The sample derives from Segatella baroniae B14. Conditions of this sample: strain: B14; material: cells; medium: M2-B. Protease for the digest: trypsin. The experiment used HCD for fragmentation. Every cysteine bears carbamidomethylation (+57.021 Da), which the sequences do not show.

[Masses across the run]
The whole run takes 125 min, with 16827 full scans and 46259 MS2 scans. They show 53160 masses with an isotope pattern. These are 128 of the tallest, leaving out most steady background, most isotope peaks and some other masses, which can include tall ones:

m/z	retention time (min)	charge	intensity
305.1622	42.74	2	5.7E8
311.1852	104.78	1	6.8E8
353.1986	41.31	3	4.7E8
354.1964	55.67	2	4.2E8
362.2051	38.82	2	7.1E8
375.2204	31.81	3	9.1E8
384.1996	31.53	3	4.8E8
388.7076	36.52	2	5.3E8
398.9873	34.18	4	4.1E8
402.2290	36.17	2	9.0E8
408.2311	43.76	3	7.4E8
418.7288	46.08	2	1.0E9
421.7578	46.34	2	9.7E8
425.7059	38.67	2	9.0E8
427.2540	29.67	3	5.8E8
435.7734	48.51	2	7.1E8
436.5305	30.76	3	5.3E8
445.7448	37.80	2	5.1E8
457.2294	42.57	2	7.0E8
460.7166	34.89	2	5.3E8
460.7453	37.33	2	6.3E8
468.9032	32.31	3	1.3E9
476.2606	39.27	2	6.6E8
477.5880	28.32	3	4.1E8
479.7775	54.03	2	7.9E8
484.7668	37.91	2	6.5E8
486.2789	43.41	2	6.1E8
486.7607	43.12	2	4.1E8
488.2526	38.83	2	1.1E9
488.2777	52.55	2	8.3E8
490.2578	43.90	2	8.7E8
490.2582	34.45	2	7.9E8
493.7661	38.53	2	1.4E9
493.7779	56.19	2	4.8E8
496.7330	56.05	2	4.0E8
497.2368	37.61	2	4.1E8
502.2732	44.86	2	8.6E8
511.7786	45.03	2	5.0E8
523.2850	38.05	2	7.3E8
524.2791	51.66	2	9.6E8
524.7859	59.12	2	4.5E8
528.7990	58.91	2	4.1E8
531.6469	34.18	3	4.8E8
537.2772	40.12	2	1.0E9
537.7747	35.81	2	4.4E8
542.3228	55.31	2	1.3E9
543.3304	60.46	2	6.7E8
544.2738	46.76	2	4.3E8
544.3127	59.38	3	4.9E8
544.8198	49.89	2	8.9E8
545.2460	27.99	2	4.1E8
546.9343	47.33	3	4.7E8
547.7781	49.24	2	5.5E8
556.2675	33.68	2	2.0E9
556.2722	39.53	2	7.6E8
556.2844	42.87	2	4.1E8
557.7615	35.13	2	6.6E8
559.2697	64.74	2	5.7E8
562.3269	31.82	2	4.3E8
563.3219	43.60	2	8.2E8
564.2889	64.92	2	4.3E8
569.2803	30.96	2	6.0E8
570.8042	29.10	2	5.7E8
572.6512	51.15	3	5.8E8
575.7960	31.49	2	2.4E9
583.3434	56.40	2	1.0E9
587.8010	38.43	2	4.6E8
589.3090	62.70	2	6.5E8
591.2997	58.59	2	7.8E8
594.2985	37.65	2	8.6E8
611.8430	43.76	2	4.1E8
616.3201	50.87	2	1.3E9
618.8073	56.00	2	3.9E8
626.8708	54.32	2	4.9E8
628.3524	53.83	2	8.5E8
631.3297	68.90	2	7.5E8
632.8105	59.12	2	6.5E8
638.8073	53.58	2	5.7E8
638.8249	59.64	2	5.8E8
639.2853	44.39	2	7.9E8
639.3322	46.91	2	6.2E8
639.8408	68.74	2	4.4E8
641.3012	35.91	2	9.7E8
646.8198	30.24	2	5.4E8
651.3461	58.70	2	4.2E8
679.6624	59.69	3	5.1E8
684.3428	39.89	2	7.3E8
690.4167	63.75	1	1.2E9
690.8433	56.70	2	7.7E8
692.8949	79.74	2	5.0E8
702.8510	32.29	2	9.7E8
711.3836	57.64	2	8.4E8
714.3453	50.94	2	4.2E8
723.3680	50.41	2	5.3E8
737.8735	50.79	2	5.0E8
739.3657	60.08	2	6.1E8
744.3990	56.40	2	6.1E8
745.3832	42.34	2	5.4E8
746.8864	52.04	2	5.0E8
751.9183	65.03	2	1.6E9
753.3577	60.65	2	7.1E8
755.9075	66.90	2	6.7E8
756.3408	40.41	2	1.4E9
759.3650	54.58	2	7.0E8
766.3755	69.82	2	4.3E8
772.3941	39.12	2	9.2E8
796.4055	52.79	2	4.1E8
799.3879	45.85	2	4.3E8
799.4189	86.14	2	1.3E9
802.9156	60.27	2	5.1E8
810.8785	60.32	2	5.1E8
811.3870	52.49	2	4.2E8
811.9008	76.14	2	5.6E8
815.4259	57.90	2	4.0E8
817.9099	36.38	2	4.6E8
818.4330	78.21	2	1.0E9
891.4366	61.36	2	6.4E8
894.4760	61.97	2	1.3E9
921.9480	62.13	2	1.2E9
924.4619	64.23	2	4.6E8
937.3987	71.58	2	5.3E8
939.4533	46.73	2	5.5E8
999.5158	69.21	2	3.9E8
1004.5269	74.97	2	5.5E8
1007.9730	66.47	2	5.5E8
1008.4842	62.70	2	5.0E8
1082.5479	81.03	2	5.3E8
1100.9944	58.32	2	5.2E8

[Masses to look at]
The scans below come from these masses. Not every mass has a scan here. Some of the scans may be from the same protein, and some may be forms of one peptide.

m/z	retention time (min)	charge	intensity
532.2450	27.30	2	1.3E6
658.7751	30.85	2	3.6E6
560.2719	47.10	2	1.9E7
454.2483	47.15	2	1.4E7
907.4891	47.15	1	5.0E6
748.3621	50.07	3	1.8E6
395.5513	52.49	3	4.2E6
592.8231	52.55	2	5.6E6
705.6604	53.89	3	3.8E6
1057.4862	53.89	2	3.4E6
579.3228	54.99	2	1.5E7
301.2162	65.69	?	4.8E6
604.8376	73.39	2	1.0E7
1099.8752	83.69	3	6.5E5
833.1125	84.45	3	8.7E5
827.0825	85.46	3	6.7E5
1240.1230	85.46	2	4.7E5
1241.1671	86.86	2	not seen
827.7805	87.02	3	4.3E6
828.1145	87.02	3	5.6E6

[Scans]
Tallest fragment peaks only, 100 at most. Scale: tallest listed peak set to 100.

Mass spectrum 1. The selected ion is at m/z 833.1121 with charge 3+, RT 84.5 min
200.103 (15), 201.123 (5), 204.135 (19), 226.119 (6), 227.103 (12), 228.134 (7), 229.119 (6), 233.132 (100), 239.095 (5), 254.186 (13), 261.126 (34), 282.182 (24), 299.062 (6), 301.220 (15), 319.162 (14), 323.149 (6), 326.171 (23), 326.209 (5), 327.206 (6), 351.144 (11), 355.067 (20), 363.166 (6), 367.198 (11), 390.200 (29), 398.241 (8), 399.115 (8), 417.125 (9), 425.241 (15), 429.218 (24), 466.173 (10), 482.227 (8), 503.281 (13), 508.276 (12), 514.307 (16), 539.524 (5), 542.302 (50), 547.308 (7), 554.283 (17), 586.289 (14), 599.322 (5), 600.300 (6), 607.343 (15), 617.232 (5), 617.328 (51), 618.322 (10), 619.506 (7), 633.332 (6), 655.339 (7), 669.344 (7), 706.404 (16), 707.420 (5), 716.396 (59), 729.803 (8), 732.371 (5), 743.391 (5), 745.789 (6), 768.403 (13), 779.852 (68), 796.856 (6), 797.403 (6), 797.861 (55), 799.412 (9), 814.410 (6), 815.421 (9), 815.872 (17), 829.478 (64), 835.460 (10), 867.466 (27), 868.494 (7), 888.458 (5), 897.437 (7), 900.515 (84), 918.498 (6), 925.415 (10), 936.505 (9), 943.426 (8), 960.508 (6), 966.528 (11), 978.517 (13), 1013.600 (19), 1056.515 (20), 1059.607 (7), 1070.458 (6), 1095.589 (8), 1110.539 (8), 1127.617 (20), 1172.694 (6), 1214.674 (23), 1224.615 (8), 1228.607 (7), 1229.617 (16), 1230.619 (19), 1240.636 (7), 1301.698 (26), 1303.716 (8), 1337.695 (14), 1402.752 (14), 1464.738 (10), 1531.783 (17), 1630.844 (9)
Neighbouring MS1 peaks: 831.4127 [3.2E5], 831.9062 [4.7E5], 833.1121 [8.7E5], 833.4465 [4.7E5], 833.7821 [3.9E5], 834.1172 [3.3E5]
Interpretation: M[Oxidation]IPAIPEVVETSSNLAIVNIADGK
Probability correct: 99%
Peak identities: [(204.135, "y2"), (319.162, "y3"), (390.200, "y4"), (503.281, "y5"), (617.328, "y6"), (716.396, "y7"), (829.478, "y8"), (900.515, "y9"), (1013.600, "y10"), (1214.674, "y12"), (1301.698, "y13"), (1402.752, "y14"), (1531.783, "y15"), (1630.844, "y16"), (978.517, "y19++"), (261.126, "b2"), (429.218, "b4"), (542.302, "b5"), (768.403, "b7"), (867.466, "b8"), (966.528, "b9"), (1095.589, "b10"), (599.322, "y6-H2O"), (600.300, "y6-NH3"), (233.132, "a2"), (514.307, "a5"), (201.123, "int. EV-CO"), (227.103, "int. PE"), (228.134, "int. NL"), (229.119, "int. EV"), (282.182, "int. IPA"), (326.171, "int. PEV"), (398.241, "int. AIVN"), (425.241, "int. PEVV"), (508.276, "int. PAIPE"), (554.283, "int. PEVVE"), (607.343, "int. PAIPEV")]

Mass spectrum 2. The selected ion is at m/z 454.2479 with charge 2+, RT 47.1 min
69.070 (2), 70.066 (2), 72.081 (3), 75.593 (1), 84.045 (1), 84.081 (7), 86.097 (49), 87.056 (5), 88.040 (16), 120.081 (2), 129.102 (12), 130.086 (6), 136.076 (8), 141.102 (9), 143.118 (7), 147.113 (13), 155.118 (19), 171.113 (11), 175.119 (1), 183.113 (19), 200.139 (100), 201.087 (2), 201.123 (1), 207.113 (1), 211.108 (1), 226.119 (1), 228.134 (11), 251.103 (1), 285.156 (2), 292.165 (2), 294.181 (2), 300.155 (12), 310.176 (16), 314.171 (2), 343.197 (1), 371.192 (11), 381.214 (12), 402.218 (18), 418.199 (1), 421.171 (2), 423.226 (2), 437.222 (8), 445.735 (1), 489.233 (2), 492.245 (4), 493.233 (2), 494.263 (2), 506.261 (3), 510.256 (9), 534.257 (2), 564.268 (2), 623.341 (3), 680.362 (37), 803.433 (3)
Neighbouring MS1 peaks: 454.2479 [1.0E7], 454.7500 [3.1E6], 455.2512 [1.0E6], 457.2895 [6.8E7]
Interpretation: NIGIEAYK
Probability correct: 99%
Peak identities: [(147.113, "y1"), (310.176, "y2"), (381.214, "y3"), (510.256, "y4"), (623.341, "y5"), (680.362, "y6"), (228.134, "b2"), (285.156, "b3"), (129.102, "y1-H2O"), (130.086, "y1-NH3"), (292.165, "y2-H2O"), (492.245, "y4-H2O"), (493.233, "y4-NH3"), (211.108, "b2-NH3"), (87.056, "a1"), (200.139, "a2"), (445.735, "precursor-NH3++"), (143.118, "int. IG-CO"), (171.113, "int. IG"), (201.087, "int. EA"), (300.155, "int. GIE"), (314.171, "int. IEA"), (371.192, "int. GIEA"), (84.045, "E-H2O immonium"), (84.081, "K-NH3 immonium"), (86.097, "L/I immonium"), (136.076, "Y immonium")]

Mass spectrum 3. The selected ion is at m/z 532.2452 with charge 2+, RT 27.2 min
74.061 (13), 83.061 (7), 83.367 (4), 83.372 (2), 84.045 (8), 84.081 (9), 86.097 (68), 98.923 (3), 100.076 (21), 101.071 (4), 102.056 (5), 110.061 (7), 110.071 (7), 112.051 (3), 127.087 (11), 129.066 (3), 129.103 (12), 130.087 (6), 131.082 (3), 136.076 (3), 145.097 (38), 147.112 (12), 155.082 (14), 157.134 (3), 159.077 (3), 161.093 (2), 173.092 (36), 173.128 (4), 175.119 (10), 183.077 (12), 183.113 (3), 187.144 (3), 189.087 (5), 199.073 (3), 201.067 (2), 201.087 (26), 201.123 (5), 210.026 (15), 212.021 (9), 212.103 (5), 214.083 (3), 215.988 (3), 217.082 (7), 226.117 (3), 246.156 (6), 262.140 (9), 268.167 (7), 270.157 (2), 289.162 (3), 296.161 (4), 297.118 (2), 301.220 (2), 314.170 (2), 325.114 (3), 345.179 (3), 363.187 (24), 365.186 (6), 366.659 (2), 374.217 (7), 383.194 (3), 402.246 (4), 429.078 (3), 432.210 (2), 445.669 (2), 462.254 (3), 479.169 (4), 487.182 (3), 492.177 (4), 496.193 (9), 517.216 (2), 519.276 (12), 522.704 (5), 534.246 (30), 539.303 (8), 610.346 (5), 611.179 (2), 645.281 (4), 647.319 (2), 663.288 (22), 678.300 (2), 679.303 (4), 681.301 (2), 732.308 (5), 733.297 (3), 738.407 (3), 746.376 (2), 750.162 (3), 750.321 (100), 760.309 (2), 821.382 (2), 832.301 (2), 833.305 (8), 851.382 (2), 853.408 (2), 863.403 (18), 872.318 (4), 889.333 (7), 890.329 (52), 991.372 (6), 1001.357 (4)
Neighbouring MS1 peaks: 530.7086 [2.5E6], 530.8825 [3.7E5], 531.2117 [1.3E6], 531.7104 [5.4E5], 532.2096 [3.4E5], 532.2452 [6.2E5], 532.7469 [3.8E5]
Interpretation: EAISECQAR
Probability correct: 99%
Peak identities: [(175.119, "y1"), (246.156, "y2"), (374.217, "y3"), (534.246, "y4"), (663.288, "y5"), (750.321, "y6"), (863.403, "y7"), (432.210, "y7++"), (201.087, "b2"), (314.170, "b3"), (517.216, "y4-NH3"), (645.281, "y5-H2O"), (732.308, "y6-H2O"), (733.297, "y6-NH3"), (366.659, "y6-H2O++"), (183.077, "b2-H2O"), (296.161, "b3-H2O"), (383.194, "b4-H2O"), (102.056, "a1"), (173.092, "a2"), (173.128, "int. IS-CO"), (183.113, "int. IS-H2O"), (189.087, "int. SE-CO"), (199.073, "int. SE-H2O"), (201.123, "int. IS"), (217.082, "int. SE"), (84.045, "E-H2O immonium"), (86.097, "L/I immonium"), (101.071, "Q immonium")]

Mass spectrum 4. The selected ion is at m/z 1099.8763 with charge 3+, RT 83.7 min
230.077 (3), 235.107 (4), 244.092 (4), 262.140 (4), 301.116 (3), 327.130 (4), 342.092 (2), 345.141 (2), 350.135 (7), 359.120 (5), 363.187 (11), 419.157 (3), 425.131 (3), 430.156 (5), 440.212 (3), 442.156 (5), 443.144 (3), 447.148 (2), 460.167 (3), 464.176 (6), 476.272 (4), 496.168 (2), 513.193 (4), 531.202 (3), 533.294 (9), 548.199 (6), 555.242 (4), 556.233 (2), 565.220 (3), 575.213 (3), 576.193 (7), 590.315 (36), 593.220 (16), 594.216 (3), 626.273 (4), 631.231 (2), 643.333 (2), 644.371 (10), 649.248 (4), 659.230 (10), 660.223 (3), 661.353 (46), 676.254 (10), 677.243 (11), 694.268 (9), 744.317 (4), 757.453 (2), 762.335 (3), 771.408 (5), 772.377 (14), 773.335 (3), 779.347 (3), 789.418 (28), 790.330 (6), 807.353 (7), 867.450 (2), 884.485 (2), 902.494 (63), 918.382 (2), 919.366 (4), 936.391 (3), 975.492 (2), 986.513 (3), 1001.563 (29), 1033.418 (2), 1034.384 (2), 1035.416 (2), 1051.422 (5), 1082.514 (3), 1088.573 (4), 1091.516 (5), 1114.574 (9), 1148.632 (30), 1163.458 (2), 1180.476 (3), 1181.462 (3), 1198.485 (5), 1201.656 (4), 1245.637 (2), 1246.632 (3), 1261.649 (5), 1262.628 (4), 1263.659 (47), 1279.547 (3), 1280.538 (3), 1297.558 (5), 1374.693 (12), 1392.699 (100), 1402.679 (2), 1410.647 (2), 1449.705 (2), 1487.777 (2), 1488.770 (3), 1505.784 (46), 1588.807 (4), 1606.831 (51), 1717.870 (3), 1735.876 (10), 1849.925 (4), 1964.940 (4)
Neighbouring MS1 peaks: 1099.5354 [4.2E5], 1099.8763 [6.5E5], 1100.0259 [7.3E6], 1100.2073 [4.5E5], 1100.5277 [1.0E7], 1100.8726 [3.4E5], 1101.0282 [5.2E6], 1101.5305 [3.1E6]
Interpretation: ELQHGPIEALITADEETGMFGANDLPTGELK isolated at M+1
Probability correct: 80%
Competing matches: none of these (20%)
Peak identities: [(644.371, "y6"), (757.453, "y7"), (986.513, "y9"), (1114.574, "y11"), (1261.649, "y12"), (1392.699, "y13"), (1449.705, "y14"), (975.492, "b9"), (1088.573, "b10"), (1201.656, "b11"), (1488.770, "b14"), (1374.693, "y13-H2O"), (643.333, "b12-NH3++")]

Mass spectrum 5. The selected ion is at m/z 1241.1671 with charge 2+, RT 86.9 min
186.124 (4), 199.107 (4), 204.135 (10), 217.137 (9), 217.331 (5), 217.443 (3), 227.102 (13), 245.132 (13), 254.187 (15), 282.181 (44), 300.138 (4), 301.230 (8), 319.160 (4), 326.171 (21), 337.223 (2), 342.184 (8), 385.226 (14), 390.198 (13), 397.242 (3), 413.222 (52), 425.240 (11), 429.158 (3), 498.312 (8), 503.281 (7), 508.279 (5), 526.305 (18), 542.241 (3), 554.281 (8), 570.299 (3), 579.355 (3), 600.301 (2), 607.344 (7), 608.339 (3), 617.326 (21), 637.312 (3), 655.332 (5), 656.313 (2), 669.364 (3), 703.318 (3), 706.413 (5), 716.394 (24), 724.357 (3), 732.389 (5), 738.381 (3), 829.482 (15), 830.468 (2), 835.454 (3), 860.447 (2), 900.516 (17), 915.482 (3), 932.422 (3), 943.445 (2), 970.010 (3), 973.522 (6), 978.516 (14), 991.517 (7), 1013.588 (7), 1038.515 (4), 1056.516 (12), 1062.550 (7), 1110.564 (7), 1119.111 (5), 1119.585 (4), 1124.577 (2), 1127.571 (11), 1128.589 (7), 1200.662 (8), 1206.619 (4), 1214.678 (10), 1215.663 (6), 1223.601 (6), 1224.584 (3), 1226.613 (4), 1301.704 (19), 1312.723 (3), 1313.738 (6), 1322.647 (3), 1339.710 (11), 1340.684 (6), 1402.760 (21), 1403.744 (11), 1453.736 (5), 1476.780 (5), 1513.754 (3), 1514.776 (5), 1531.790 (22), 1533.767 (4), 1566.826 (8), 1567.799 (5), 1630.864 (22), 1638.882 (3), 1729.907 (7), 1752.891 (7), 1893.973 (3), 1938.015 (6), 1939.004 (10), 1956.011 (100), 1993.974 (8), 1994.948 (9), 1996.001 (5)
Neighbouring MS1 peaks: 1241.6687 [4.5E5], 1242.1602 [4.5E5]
Relative to scan 1, this peptide measures about 15.99 Da lighter. The peaks in common include that scan's y9, y10, y12, y13, y14, y15, y16 and y19++. Moved by the same mass: that scan's b2 to 245.132, b4 to 413.222, b5 to 526.305.
Interpretation: MIPAIPEVVETSSNLAIVNIADGK
Probability correct: 99%
Peak identities: [(204.135, "y2"), (319.160, "y3"), (390.198, "y4"), (503.281, "y5"), (617.326, "y6"), (716.394, "y7"), (829.482, "y8"), (900.516, "y9"), (1013.588, "y10"), (1214.678, "y12"), (1301.704, "y13"), (1402.760, "y14"), (1531.790, "y15"), (1630.864, "y16"), (1729.907, "y17"), (1956.011, "y19"), (978.516, "y19++"), (1119.111, "y22++"), (245.132, "b2"), (342.184, "b3"), (413.222, "b4"), (526.305, "b5"), (186.124, "y2-H2O"), (600.301, "y6-NH3"), (1514.776, "y15-NH3"), (1938.015, "y19-H2O"), (1939.004, "y19-NH3"), (970.010, "y19-NH3++"), (217.137, "a2"), (385.226, "a4"), (498.312, "a5"), (199.107, "int. PE-CO"), (227.102, "int. PE"), (282.181, "int. IPA"), (326.171, "int. PEV"), (425.240, "int. PEVV"), (508.279, "int. PAIPE"), (554.281, "int. PEVVE"), (607.344, "int. PAIPEV"), (655.332, "int. PEVVET")]

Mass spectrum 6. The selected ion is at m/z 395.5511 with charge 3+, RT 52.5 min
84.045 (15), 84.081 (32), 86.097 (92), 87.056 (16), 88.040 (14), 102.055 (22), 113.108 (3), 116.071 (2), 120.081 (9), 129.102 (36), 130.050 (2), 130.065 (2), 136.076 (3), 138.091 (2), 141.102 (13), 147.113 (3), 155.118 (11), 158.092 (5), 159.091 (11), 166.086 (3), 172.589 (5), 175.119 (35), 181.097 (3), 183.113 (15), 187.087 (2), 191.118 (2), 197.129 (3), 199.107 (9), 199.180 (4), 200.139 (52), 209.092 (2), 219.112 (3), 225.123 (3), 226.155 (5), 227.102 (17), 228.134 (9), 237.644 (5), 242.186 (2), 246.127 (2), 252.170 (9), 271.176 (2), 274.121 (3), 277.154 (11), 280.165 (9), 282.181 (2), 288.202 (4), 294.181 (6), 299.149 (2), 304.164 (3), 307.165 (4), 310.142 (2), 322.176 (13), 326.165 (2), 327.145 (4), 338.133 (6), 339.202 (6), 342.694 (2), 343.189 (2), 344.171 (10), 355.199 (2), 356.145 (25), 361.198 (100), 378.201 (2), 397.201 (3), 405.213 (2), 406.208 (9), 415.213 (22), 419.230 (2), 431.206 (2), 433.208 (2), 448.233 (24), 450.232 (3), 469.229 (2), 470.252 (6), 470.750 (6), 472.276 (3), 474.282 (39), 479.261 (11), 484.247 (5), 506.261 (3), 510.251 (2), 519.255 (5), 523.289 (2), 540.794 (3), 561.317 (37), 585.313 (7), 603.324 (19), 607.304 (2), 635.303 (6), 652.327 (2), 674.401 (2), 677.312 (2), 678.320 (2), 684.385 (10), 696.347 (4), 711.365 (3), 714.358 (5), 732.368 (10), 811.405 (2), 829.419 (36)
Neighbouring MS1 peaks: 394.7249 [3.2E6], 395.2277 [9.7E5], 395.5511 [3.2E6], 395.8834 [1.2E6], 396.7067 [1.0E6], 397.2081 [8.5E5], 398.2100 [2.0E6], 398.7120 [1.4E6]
Interpretation: NLKPEEIWR
Probability correct: 99%
Peak identities: [(175.119, "y1"), (361.198, "y2"), (474.282, "y3"), (237.644, "y3++"), (603.324, "y4"), (732.368, "y5"), (829.419, "y6"), (415.213, "y6++"), (479.261, "y7++"), (228.134, "b2"), (711.365, "b6"), (158.092, "y1-NH3"), (343.189, "y2-H2O"), (344.171, "y2-NH3"), (172.589, "y2-NH3++"), (585.313, "y4-H2O"), (714.358, "y5-H2O"), (811.405, "y6-H2O"), (406.208, "y6-H2O++"), (470.252, "y7-H2O++"), (470.750, "y7-NH3++"), (339.202, "b3-NH3"), (87.056, "a1"), (200.139, "a2"), (199.107, "int. PE-CO"), (209.092, "int. PE-H2O"), (226.155, "int. KP"), (227.102, "int. PE"), (242.186, "int. LK"), (338.133, "int. PEE-H2O"), (355.199, "int. KPE"), (356.145, "int. PEE"), (469.229, "int. PEEI"), (84.045, "E-H2O immonium"), (84.081, "K-NH3 immonium"), (86.097, "L/I immonium"), (102.055, "E immonium"), (159.091, "W immonium")]

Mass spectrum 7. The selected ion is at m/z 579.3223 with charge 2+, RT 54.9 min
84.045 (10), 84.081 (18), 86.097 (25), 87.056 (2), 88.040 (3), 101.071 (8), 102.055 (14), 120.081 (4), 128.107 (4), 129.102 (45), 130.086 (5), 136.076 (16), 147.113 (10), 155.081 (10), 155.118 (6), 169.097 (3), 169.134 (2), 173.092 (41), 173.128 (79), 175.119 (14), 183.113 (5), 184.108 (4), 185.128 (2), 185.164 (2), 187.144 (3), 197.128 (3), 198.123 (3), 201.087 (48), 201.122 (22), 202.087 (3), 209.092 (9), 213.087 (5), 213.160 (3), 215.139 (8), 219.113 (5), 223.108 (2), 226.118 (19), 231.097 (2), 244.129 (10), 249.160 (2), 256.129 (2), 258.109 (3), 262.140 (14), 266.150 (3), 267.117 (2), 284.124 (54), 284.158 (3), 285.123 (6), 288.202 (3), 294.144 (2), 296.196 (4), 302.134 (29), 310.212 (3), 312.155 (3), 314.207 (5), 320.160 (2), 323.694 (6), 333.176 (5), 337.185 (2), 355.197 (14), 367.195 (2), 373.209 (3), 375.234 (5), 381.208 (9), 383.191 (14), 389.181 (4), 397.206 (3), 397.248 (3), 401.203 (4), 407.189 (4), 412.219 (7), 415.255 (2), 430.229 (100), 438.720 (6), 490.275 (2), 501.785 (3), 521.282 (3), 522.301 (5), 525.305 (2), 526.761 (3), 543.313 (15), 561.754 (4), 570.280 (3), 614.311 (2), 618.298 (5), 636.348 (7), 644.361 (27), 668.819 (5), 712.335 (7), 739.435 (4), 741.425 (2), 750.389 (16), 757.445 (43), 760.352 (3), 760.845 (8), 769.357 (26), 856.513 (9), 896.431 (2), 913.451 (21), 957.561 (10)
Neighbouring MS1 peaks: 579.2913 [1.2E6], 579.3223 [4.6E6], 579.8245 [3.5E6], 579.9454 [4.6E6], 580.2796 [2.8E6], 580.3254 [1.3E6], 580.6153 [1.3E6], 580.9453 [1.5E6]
Interpretation: AETVLTLPADK
Probability correct: 99%
Peak identities: [(147.113, "y1"), (262.140, "y2"), (333.176, "y3"), (430.229, "y4"), (543.313, "y5"), (644.361, "y6"), (757.445, "y7"), (856.513, "y8"), (957.561, "y9"), (201.087, "b2"), (302.134, "b3"), (401.203, "b4"), (129.102, "y1-H2O"), (130.086, "y1-NH3"), (244.129, "y2-H2O"), (412.219, "y4-H2O"), (525.305, "y5-H2O"), (739.435, "y7-H2O"), (284.124, "b3-H2O"), (383.191, "b4-H2O"), (173.092, "a2"), (373.209, "a4"), (169.097, "int. PA"), (173.128, "int. TV-CO"), (183.113, "int. TV-H2O"), (185.164, "int. VL-CO"), (187.144, "int. LT-CO"), (197.128, "int. LT-H2O"), (201.122, "int. TV"), (213.087, "int. ET-H2O"), (213.160, "int. VL"), (215.139, "int. LT"), (231.097, "int. ET"), (296.196, "int. TVL-H2O"), (314.207, "int. TVL"), (397.206, "int. LPAD"), (415.255, "int. TVLT"), (84.045, "E-H2O immonium"), (84.081, "K-NH3 immonium"), (86.097, "L/I immonium"), (88.040, "D immonium"), (102.055, "E immonium")]

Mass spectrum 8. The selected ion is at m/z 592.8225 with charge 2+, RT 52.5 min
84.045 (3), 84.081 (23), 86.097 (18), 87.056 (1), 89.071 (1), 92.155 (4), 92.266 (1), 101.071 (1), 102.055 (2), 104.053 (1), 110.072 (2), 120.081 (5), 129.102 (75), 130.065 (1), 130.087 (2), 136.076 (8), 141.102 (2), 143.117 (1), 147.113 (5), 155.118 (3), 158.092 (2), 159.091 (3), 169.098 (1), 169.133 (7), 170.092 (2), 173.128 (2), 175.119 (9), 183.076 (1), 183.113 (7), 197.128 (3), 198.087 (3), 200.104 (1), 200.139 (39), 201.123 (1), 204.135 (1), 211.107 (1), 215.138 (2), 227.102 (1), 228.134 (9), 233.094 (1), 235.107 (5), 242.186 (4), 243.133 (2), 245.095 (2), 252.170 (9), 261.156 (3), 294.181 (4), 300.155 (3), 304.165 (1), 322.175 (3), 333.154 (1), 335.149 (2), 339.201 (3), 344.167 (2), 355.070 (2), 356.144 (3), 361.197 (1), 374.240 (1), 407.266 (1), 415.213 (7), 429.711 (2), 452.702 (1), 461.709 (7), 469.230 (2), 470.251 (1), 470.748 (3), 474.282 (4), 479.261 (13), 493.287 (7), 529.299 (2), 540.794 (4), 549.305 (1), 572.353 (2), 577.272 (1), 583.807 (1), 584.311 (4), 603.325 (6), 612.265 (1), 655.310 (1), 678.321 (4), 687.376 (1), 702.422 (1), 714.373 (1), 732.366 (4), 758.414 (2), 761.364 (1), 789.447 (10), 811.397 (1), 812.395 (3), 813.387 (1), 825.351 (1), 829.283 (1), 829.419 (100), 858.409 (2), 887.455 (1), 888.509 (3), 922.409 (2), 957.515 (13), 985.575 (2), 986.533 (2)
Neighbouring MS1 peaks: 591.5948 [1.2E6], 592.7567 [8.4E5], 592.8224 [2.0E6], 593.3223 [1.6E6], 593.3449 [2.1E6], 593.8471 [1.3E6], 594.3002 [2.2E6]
The same neutral mass as scan 6, in a different charge state and at about the same time. Recurring here: that scan's y1, y2, y3, y4, y5, y6, y6++ and y7++.
Interpretation: NLKPEEIWR
Probability correct: 99%
Peak identities: [(175.119, "y1"), (361.197, "y2"), (474.282, "y3"), (603.325, "y4"), (732.366, "y5"), (829.419, "y6"), (415.213, "y6++"), (957.515, "y7"), (479.261, "y7++"), (228.134, "b2"), (158.092, "y1-NH3"), (812.395, "y6-NH3"), (470.251, "y7-H2O++"), (470.748, "y7-NH3++"), (211.107, "b2-NH3"), (339.201, "b3-NH3"), (87.056, "a1"), (200.139, "a2"), (584.311, "precursor-NH3++"), (215.138, "int. EI-CO"), (227.102, "int. PE"), (242.186, "int. LK"), (243.133, "int. EI"), (356.144, "int. PEE"), (469.230, "int. PEEI"), (655.310, "int. PEEIW"), (84.045, "E-H2O immonium"), (84.081, "K-NH3 immonium"), (86.097, "L/I immonium"), (102.055, "E immonium"), (159.091, "W immonium")]
Another precursor seems to contribute: LSPVSTQVLGGK, 2+, precursor 593.35. Ions: y1 147.113, b2 201.123, y2 204.135, y3 261.156, y4 374.240, y8 789.447, y9 888.509

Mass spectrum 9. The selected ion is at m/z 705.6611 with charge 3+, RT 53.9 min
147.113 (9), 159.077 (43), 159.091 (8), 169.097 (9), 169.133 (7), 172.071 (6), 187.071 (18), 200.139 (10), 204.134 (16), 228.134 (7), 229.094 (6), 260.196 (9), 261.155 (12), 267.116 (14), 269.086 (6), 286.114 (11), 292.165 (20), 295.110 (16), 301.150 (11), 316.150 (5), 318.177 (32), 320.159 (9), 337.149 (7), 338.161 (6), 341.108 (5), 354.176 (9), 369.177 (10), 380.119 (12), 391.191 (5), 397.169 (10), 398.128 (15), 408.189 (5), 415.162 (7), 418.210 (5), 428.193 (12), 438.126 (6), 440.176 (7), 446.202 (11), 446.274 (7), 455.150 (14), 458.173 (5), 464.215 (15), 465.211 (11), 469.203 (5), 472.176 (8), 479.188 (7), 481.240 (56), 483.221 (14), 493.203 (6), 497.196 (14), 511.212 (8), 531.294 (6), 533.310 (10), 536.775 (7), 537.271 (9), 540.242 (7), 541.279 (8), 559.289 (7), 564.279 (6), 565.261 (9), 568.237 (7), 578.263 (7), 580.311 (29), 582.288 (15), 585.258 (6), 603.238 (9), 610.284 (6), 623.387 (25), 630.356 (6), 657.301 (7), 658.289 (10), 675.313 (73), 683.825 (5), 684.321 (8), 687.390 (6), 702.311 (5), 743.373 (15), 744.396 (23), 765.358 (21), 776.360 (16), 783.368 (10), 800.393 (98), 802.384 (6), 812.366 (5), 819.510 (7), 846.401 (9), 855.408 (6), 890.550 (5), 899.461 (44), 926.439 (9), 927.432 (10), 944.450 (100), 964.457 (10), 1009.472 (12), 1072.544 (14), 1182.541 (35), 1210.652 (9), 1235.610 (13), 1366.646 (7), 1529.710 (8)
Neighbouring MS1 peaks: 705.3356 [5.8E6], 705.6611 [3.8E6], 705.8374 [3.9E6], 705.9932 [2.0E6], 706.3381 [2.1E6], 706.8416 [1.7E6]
Interpretation: DAGNNIYMYKPATPGMENK isolated at M+1
Probability correct: 99%
Peak identities: [(147.113, "y1"), (261.155, "y2"), (578.263, "y5"), (675.313, "y6"), (338.161, "y6++"), (776.360, "y7"), (944.450, "y9"), (1072.544, "y10"), (536.775, "y10++"), (1235.610, "y11"), (1366.646, "y12"), (683.825, "y12++"), (1529.710, "y13"), (765.358, "y13++"), (964.457, "y17++"), (187.071, "b2"), (472.176, "b5"), (585.258, "b6"), (657.301, "y6-H2O"), (658.289, "y6-NH3"), (926.439, "y9-H2O"), (464.215, "y9-NH3++"), (341.108, "b4-NH3"), (455.150, "b5-NH3"), (568.237, "b6-NH3"), (159.077, "a2"), (286.114, "int. GNN"), (415.162, "int. PGME"), (458.173, "int. YMY"), (684.321, "y12++ isotope")]

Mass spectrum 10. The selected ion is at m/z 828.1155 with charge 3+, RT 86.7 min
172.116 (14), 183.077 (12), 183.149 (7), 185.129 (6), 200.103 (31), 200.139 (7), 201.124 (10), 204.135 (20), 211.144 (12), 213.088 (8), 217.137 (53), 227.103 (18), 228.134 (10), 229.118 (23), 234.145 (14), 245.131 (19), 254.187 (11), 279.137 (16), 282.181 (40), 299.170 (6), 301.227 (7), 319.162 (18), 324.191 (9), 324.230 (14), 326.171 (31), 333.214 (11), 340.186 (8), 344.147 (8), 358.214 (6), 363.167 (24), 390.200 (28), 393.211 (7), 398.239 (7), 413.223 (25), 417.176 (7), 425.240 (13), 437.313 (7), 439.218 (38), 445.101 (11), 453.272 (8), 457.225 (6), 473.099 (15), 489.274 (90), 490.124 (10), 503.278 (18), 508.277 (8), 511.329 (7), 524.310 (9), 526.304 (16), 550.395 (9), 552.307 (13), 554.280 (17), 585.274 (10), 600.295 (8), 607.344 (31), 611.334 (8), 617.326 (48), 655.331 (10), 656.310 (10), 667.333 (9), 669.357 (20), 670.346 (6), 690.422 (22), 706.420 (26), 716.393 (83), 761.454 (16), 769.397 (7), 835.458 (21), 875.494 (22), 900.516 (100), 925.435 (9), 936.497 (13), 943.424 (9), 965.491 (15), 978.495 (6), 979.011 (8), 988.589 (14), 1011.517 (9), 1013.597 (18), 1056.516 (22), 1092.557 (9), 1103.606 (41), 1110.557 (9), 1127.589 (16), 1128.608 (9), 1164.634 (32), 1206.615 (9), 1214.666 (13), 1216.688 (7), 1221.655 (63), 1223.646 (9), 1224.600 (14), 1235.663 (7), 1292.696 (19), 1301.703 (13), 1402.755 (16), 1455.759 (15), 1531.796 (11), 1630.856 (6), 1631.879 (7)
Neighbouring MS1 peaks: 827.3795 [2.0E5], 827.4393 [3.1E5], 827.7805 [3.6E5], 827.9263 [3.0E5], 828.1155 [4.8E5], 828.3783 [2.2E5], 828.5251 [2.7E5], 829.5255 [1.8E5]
Interpretation: MIPAIPEVVETSSNLAIVNIADGK isolated at M+1
Probability correct: 99%
Peak identities: [(204.135, "y2"), (319.162, "y3"), (390.200, "y4"), (503.278, "y5"), (617.326, "y6"), (716.393, "y7"), (900.516, "y9"), (1013.597, "y10"), (1214.666, "y12"), (1301.703, "y13"), (1402.755, "y14"), (1531.796, "y15"), (1630.856, "y16"), (245.131, "b2"), (413.223, "b4"), (526.304, "b5"), (600.295, "y6-NH3"), (217.137, "a2"), (282.181, "int. IPA"), (299.170, "int. NLA"), (326.171, "int. PEV"), (340.186, "int. IPE"), (398.239, "int. AIVN"), (425.240, "int. PEVV"), (508.277, "int. PAIPE"), (554.280, "int. PEVVE"), (607.344, "int. PAIPEV"), (655.331, "int. PEVVET")]

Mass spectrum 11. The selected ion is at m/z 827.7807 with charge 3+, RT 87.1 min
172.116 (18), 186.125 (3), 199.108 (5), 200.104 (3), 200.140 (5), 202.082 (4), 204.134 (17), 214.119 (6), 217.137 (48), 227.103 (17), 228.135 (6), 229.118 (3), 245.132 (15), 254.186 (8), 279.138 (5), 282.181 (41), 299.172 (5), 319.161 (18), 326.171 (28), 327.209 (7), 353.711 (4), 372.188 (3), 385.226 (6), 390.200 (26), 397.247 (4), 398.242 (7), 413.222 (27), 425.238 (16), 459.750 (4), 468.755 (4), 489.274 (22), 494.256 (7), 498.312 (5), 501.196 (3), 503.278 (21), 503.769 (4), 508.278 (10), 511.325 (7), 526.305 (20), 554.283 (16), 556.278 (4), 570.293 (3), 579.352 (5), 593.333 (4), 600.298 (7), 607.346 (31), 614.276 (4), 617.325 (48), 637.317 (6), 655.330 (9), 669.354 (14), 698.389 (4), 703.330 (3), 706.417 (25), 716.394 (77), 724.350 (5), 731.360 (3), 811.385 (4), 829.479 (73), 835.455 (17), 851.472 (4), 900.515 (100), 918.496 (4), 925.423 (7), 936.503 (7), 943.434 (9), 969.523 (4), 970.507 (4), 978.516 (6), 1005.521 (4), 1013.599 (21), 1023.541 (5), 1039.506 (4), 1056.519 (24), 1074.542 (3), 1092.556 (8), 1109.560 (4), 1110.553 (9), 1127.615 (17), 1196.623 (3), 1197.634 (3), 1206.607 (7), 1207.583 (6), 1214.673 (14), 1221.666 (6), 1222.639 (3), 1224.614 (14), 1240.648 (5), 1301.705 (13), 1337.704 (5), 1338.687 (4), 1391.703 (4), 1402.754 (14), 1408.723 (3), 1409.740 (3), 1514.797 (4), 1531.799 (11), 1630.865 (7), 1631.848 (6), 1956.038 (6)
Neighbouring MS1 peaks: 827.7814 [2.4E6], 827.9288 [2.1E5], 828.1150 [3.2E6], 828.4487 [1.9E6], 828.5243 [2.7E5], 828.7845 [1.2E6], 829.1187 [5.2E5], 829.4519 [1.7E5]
The same neutral mass as scan 5, at another charge and at about the same time. Shared peaks include scan 5's y10, y12, y13, y14, y15, y16, y19 and y19++.
Interpretation: MIPAIPEVVETSSNLAIVNIADGK
Probability correct: 99%
Peak identities: [(204.134, "y2"), (319.161, "y3"), (390.200, "y4"), (503.278, "y5"), (617.325, "y6"), (716.394, "y7"), (829.479, "y8"), (900.515, "y9"), (1013.599, "y10"), (1214.673, "y12"), (1301.705, "y13"), (1402.754, "y14"), (1531.799, "y15"), (1630.865, "y16"), (1956.038, "y19"), (978.516, "y19++"), (245.132, "b2"), (413.222, "b4"), (526.305, "b5"), (851.472, "b8"), (186.125, "y2-H2O"), (372.188, "y4-H2O"), (600.298, "y6-NH3"), (698.389, "y7-H2O"), (217.137, "a2"), (385.226, "a4"), (498.312, "a5"), (199.108, "int. PE-CO"), (200.140, "int. NL-CO"), (202.082, "int. SN"), (214.119, "int. VN"), (227.103, "int. PE"), (228.135, "int. NL"), (229.118, "int. EV"), (282.181, "int. IPA"), (299.172, "int. NLA"), (326.171, "int. PEV"), (398.242, "int. AIVN"), (425.238, "int. PEVV"), (508.278, "int. PAIPE"), (554.283, "int. PEVVE"), (607.346, "int. PAIPEV"), (655.330, "int. PEVVET")]

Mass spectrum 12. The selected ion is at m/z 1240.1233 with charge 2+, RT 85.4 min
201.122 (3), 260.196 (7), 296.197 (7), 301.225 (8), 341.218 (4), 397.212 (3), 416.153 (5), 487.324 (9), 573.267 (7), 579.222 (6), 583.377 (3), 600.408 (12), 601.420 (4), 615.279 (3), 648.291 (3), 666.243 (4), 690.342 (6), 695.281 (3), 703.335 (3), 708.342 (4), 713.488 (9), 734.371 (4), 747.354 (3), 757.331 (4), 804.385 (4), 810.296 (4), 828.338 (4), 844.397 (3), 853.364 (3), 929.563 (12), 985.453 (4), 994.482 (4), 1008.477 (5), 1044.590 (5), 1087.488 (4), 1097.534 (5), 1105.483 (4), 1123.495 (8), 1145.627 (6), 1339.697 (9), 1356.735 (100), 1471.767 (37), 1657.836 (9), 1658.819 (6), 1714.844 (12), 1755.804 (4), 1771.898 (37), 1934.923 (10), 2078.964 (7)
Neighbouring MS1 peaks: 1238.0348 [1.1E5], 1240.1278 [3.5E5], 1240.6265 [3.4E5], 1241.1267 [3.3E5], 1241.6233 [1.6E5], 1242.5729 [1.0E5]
Interpretation: VTLSGSYGGWDPNTDSEILNLLK
Probability correct: 99%
Peak identities: [(260.196, "y2"), (487.324, "y4"), (600.408, "y5"), (713.488, "y6"), (929.563, "y8"), (1044.590, "y9"), (1145.627, "y10"), (1356.735, "y12"), (1471.767, "y13"), (1657.836, "y14"), (1714.844, "y15"), (1771.898, "y16"), (1934.923, "y17"), (2078.964, "y19"), (201.122, "b2"), (708.342, "b7"), (1008.477, "b10"), (1123.495, "b11"), (583.377, "y5-NH3"), (1339.697, "y12-NH3"), (296.197, "b3-H2O"), (690.342, "b7-H2O"), (747.354, "b8-H2O"), (804.385, "b9-H2O"), (1105.483, "b11-H2O"), (341.218, "int. ILN"), (416.153, "int. GGWD")]

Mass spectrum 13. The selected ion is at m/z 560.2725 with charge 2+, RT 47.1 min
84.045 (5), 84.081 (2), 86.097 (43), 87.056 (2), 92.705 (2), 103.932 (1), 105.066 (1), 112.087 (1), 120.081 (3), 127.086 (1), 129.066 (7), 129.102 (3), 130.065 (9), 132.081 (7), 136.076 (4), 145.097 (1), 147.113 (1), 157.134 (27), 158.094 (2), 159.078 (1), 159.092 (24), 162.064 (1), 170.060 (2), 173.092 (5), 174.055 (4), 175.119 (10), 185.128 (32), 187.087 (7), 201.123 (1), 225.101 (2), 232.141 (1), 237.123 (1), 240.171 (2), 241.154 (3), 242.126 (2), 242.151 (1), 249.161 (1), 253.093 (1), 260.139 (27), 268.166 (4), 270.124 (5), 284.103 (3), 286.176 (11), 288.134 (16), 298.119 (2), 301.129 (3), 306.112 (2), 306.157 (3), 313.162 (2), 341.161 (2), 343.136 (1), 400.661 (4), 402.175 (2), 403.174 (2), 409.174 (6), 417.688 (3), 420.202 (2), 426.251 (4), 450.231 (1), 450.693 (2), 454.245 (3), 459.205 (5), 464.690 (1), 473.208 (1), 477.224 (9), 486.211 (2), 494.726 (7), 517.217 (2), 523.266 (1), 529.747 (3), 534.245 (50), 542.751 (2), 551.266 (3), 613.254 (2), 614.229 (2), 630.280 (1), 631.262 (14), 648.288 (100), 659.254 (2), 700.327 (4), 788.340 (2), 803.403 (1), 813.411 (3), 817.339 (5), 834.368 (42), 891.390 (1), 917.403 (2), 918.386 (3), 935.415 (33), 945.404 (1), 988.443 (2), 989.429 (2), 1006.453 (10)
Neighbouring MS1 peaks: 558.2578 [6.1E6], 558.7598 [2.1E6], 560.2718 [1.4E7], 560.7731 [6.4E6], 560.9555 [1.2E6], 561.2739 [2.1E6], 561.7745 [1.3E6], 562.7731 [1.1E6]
Interpretation: LATWNGGNMR
Probability correct: 99%
Peak identities: [(175.119, "y1"), (306.157, "y2"), (420.202, "y3"), (477.224, "y4"), (534.245, "y5"), (648.288, "y6"), (834.368, "y7"), (417.688, "y7++"), (935.415, "y8"), (1006.453, "y9"), (185.128, "b2"), (286.176, "b3"), (158.094, "y1-NH3"), (403.174, "y3-NH3"), (517.217, "y5-NH3"), (631.262, "y6-NH3"), (817.339, "y7-NH3"), (409.174, "y7-NH3++"), (917.403, "y8-H2O"), (918.386, "y8-NH3"), (459.205, "y8-H2O++"), (988.443, "y9-H2O"), (989.429, "y9-NH3"), (494.726, "y9-H2O++"), (268.166, "b3-H2O"), (454.245, "b4-H2O"), (157.134, "a2"), (551.266, "precursor-H2O++"), (145.097, "int. AT-CO"), (173.092, "int. AT"), (260.139, "int. TW-CO"), (270.124, "int. TW-H2O"), (288.134, "int. TW"), (301.129, "int. WN"), (343.136, "int. NGGN"), (402.175, "int. TWN"), (86.097, "L/I immonium"), (87.056, "N immonium"), (112.087, "R-NH3 immonium"), (159.092, "W immonium")]

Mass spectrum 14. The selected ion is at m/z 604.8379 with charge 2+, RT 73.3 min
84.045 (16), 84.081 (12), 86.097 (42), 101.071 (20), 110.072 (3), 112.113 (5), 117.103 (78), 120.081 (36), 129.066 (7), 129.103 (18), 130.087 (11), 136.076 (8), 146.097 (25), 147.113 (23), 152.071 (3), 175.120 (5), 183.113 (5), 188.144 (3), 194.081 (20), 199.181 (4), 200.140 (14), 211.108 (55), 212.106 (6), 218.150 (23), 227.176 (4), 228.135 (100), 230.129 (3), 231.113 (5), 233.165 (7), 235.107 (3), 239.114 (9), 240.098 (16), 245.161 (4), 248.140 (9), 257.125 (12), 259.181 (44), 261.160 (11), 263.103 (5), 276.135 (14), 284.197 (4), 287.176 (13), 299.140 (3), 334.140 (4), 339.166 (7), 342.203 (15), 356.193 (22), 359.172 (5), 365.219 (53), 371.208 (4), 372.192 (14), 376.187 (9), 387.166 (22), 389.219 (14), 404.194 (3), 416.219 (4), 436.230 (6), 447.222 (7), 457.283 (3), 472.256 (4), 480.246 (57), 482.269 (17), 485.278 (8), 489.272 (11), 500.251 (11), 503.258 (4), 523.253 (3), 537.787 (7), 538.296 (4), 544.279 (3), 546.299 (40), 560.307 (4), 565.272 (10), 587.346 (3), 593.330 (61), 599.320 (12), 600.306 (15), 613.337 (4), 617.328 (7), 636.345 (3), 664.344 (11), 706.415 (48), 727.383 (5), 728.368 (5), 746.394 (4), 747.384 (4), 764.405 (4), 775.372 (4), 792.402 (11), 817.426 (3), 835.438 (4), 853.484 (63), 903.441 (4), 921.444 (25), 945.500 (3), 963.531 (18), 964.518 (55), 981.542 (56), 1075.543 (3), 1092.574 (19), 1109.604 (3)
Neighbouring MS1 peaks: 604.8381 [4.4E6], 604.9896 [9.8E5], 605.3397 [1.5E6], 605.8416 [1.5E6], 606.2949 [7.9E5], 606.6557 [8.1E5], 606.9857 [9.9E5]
Interpretation: VQQFLLDFAK
Probability correct: 99%
Peak identities: [(147.113, "y1"), (218.150, "y2"), (365.219, "y3"), (480.246, "y4"), (593.330, "y5"), (706.415, "y6"), (853.484, "y7"), (981.542, "y8"), (1109.604, "y9"), (228.135, "b2"), (356.193, "b3"), (503.258, "b4"), (129.103, "y1-H2O"), (130.087, "y1-NH3"), (963.531, "y8-H2O"), (964.518, "y8-NH3"), (482.269, "y8-H2O++"), (1092.574, "y9-NH3"), (546.299, "y9-H2O++"), (211.108, "b2-NH3"), (339.166, "b3-NH3"), (599.320, "b5-NH3"), (200.140, "a2"), (199.181, "int. LL-CO"), (227.176, "int. LL"), (233.165, "int. FL-CO"), (235.107, "int. DF-CO"), (248.140, "int. QF-CO"), (257.125, "int. QQ"), (261.160, "int. FL"), (263.103, "int. DF"), (276.135, "int. QF"), (334.140, "int. DFA"), (342.203, "int. LLD"), (376.187, "int. LDF"), (389.219, "int. QFL"), (404.194, "int. QQF"), (447.222, "int. LDFA"), (489.272, "int. FLLD"), (84.045, "Q-NH3 immonium"), (84.081, "K-NH3 immonium"), (86.097, "L/I immonium"), (101.071, "Q immonium"), (120.081, "F immonium")]

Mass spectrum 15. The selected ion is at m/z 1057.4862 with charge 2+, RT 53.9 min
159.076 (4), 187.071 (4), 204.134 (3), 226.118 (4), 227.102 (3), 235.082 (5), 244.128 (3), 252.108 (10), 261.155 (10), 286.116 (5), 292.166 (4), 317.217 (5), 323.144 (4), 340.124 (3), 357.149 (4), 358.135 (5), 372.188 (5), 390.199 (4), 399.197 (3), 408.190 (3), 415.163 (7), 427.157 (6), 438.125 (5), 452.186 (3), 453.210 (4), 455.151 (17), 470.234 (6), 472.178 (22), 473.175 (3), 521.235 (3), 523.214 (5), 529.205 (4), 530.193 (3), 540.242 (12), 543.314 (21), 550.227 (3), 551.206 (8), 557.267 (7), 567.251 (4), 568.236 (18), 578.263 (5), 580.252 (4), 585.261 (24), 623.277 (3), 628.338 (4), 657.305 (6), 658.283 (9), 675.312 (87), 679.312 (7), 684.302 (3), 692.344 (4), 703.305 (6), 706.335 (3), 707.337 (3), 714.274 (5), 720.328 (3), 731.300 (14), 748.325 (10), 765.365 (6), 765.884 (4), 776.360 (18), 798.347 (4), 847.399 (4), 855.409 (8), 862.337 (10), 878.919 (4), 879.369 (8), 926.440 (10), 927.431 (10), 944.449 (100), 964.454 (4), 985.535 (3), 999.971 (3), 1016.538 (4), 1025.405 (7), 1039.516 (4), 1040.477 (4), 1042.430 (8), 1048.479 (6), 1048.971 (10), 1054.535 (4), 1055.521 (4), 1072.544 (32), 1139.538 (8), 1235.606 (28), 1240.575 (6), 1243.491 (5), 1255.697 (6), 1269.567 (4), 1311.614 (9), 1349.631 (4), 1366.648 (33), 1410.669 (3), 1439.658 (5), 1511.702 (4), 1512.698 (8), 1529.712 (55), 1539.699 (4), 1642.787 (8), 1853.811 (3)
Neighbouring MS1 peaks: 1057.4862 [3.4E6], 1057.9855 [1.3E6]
Interpretation: DAGNNIYMYKPATPGMENK
Probability correct: 99%
Peak identities: [(261.155, "y2"), (390.199, "y3"), (521.235, "y4"), (578.263, "y5"), (675.312, "y6"), (776.360, "y7"), (847.399, "y8"), (944.449, "y9"), (1072.544, "y10"), (1235.606, "y11"), (1366.648, "y12"), (1529.712, "y13"), (765.365, "y13++"), (1642.787, "y14"), (878.919, "y15++"), (964.454, "y17++"), (999.971, "y18++"), (187.071, "b2"), (358.135, "b4"), (472.178, "b5"), (585.261, "b6"), (748.325, "b7"), (879.369, "b8"), (1042.430, "b9"), (1439.658, "b13"), (720.328, "b13++"), (1853.811, "b17"), (244.128, "y2-NH3"), (372.188, "y3-H2O"), (657.305, "y6-H2O"), (658.283, "y6-NH3"), (926.440, "y9-H2O"), (1054.535, "y10-H2O"), (1055.521, "y10-NH3"), (1349.631, "y12-NH3"), (1511.702, "y13-H2O"), (340.124, "b4-H2O"), (455.151, "b5-NH3"), (567.251, "b6-H2O"), (568.236, "b6-NH3"), (731.300, "b7-NH3"), (862.337, "b8-NH3"), (1025.405, "b9-NH3"), (159.076, "a2"), (557.267, "a6"), (1048.479, "precursor-H2O++"), (1048.971, "precursor-NH3++"), (286.116, "int. GNN"), (292.166, "int. YK"), (357.149, "int. AGNN"), (399.197, "int. GNNI"), (415.163, "int. PGME"), (529.205, "int. PGMEN"), (1512.698, "y13-H2O isotope")]

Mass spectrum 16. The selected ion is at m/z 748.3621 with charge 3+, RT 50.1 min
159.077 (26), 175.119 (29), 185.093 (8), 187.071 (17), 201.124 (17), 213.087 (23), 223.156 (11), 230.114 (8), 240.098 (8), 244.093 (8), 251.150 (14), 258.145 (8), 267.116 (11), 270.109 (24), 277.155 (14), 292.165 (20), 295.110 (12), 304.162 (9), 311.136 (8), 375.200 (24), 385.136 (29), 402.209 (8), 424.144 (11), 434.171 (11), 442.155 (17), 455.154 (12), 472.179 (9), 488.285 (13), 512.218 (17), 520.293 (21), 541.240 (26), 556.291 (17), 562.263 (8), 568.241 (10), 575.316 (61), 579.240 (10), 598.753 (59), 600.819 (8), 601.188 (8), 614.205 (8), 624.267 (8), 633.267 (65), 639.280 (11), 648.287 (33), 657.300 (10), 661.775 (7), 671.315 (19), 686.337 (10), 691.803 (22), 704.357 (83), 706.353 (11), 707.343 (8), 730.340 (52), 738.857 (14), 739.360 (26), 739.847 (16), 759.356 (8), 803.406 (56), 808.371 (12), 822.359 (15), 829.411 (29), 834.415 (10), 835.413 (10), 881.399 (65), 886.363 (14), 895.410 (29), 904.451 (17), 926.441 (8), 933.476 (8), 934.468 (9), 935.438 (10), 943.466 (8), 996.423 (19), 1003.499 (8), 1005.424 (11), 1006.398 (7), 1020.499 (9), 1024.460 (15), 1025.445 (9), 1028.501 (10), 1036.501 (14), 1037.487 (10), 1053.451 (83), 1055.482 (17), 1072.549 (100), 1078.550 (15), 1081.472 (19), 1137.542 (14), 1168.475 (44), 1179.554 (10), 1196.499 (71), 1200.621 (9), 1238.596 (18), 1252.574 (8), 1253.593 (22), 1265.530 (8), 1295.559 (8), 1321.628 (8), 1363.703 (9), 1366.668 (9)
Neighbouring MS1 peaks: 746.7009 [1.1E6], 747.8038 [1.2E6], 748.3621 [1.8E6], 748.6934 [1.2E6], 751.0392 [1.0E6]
Interpretation: DAGNNIYMYKPATPGMENKK isolated at M+1
Probability correct: 98%
Peak identities: [(706.353, "y6"), (803.406, "y7"), (402.209, "y7++"), (904.451, "y8"), (1072.549, "y10"), (1200.621, "y11"), (600.819, "y11++"), (1363.703, "y12"), (829.411, "y14++"), (1028.501, "y18++"), (187.071, "b2"), (244.093, "b3"), (472.179, "b5"), (738.857, "y13-H2O++"), (739.360, "y13-NH3++"), (934.468, "y16-NH3++"), (455.154, "b5-NH3"), (568.241, "b6-NH3"), (159.077, "a2")]

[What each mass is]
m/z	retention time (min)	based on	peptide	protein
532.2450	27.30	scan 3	EAISECQAR	pepD
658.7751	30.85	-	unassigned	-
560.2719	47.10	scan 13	LATWNGGNMR	pepD
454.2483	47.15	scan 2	NIGIEAYK	pepD
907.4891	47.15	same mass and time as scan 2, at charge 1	NIGIEAYK	pepD
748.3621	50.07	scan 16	DAGNNIYMYKPATPGMENKK isolated at M+1	pepD
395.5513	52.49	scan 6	NLKPEEIWR	pepD
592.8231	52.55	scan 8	NLKPEEIWR	pepD
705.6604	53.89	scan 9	DAGNNIYMYKPATPGMENK isolated at M+1	pepD
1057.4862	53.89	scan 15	DAGNNIYMYKPATPGMENK	pepD
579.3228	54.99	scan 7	AETVLTLPADK	pepD
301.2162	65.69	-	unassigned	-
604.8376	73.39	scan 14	VQQFLLDFAK	pepD
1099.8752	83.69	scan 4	ELQHGPIEALITADEETGMFGANDLPTGELK isolated at M+1 (uncertain)	pepD, if the peptide is right
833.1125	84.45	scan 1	M[Oxidation]IPAIPEVVETSSNLAIVNIADGK	pepD
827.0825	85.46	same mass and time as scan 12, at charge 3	VTLSGSYGGWDPNTDSEILNLLK	pepD
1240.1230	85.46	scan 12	VTLSGSYGGWDPNTDSEILNLLK	pepD
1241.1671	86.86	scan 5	MIPAIPEVVETSSNLAIVNIADGK	pepD
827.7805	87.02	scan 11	MIPAIPEVVETSSNLAIVNIADGK	pepD
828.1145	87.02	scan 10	MIPAIPEVVETSSNLAIVNIADGK isolated at M+1	pepD

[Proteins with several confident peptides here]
- Scans 1, 2, 3, 5, 6, 7, 8, 9, 10, 11, 12, 13, 14, 15 and 16: 10 peptides of Cytosol non-specific dipeptidase (pepD, D8DT68, Segatella baroniae). These scans cover residues 6-14, 32-69, 237-255, 262-272, 334-357 and 390-412 of its 485 residues. Scan 4 may belong here too.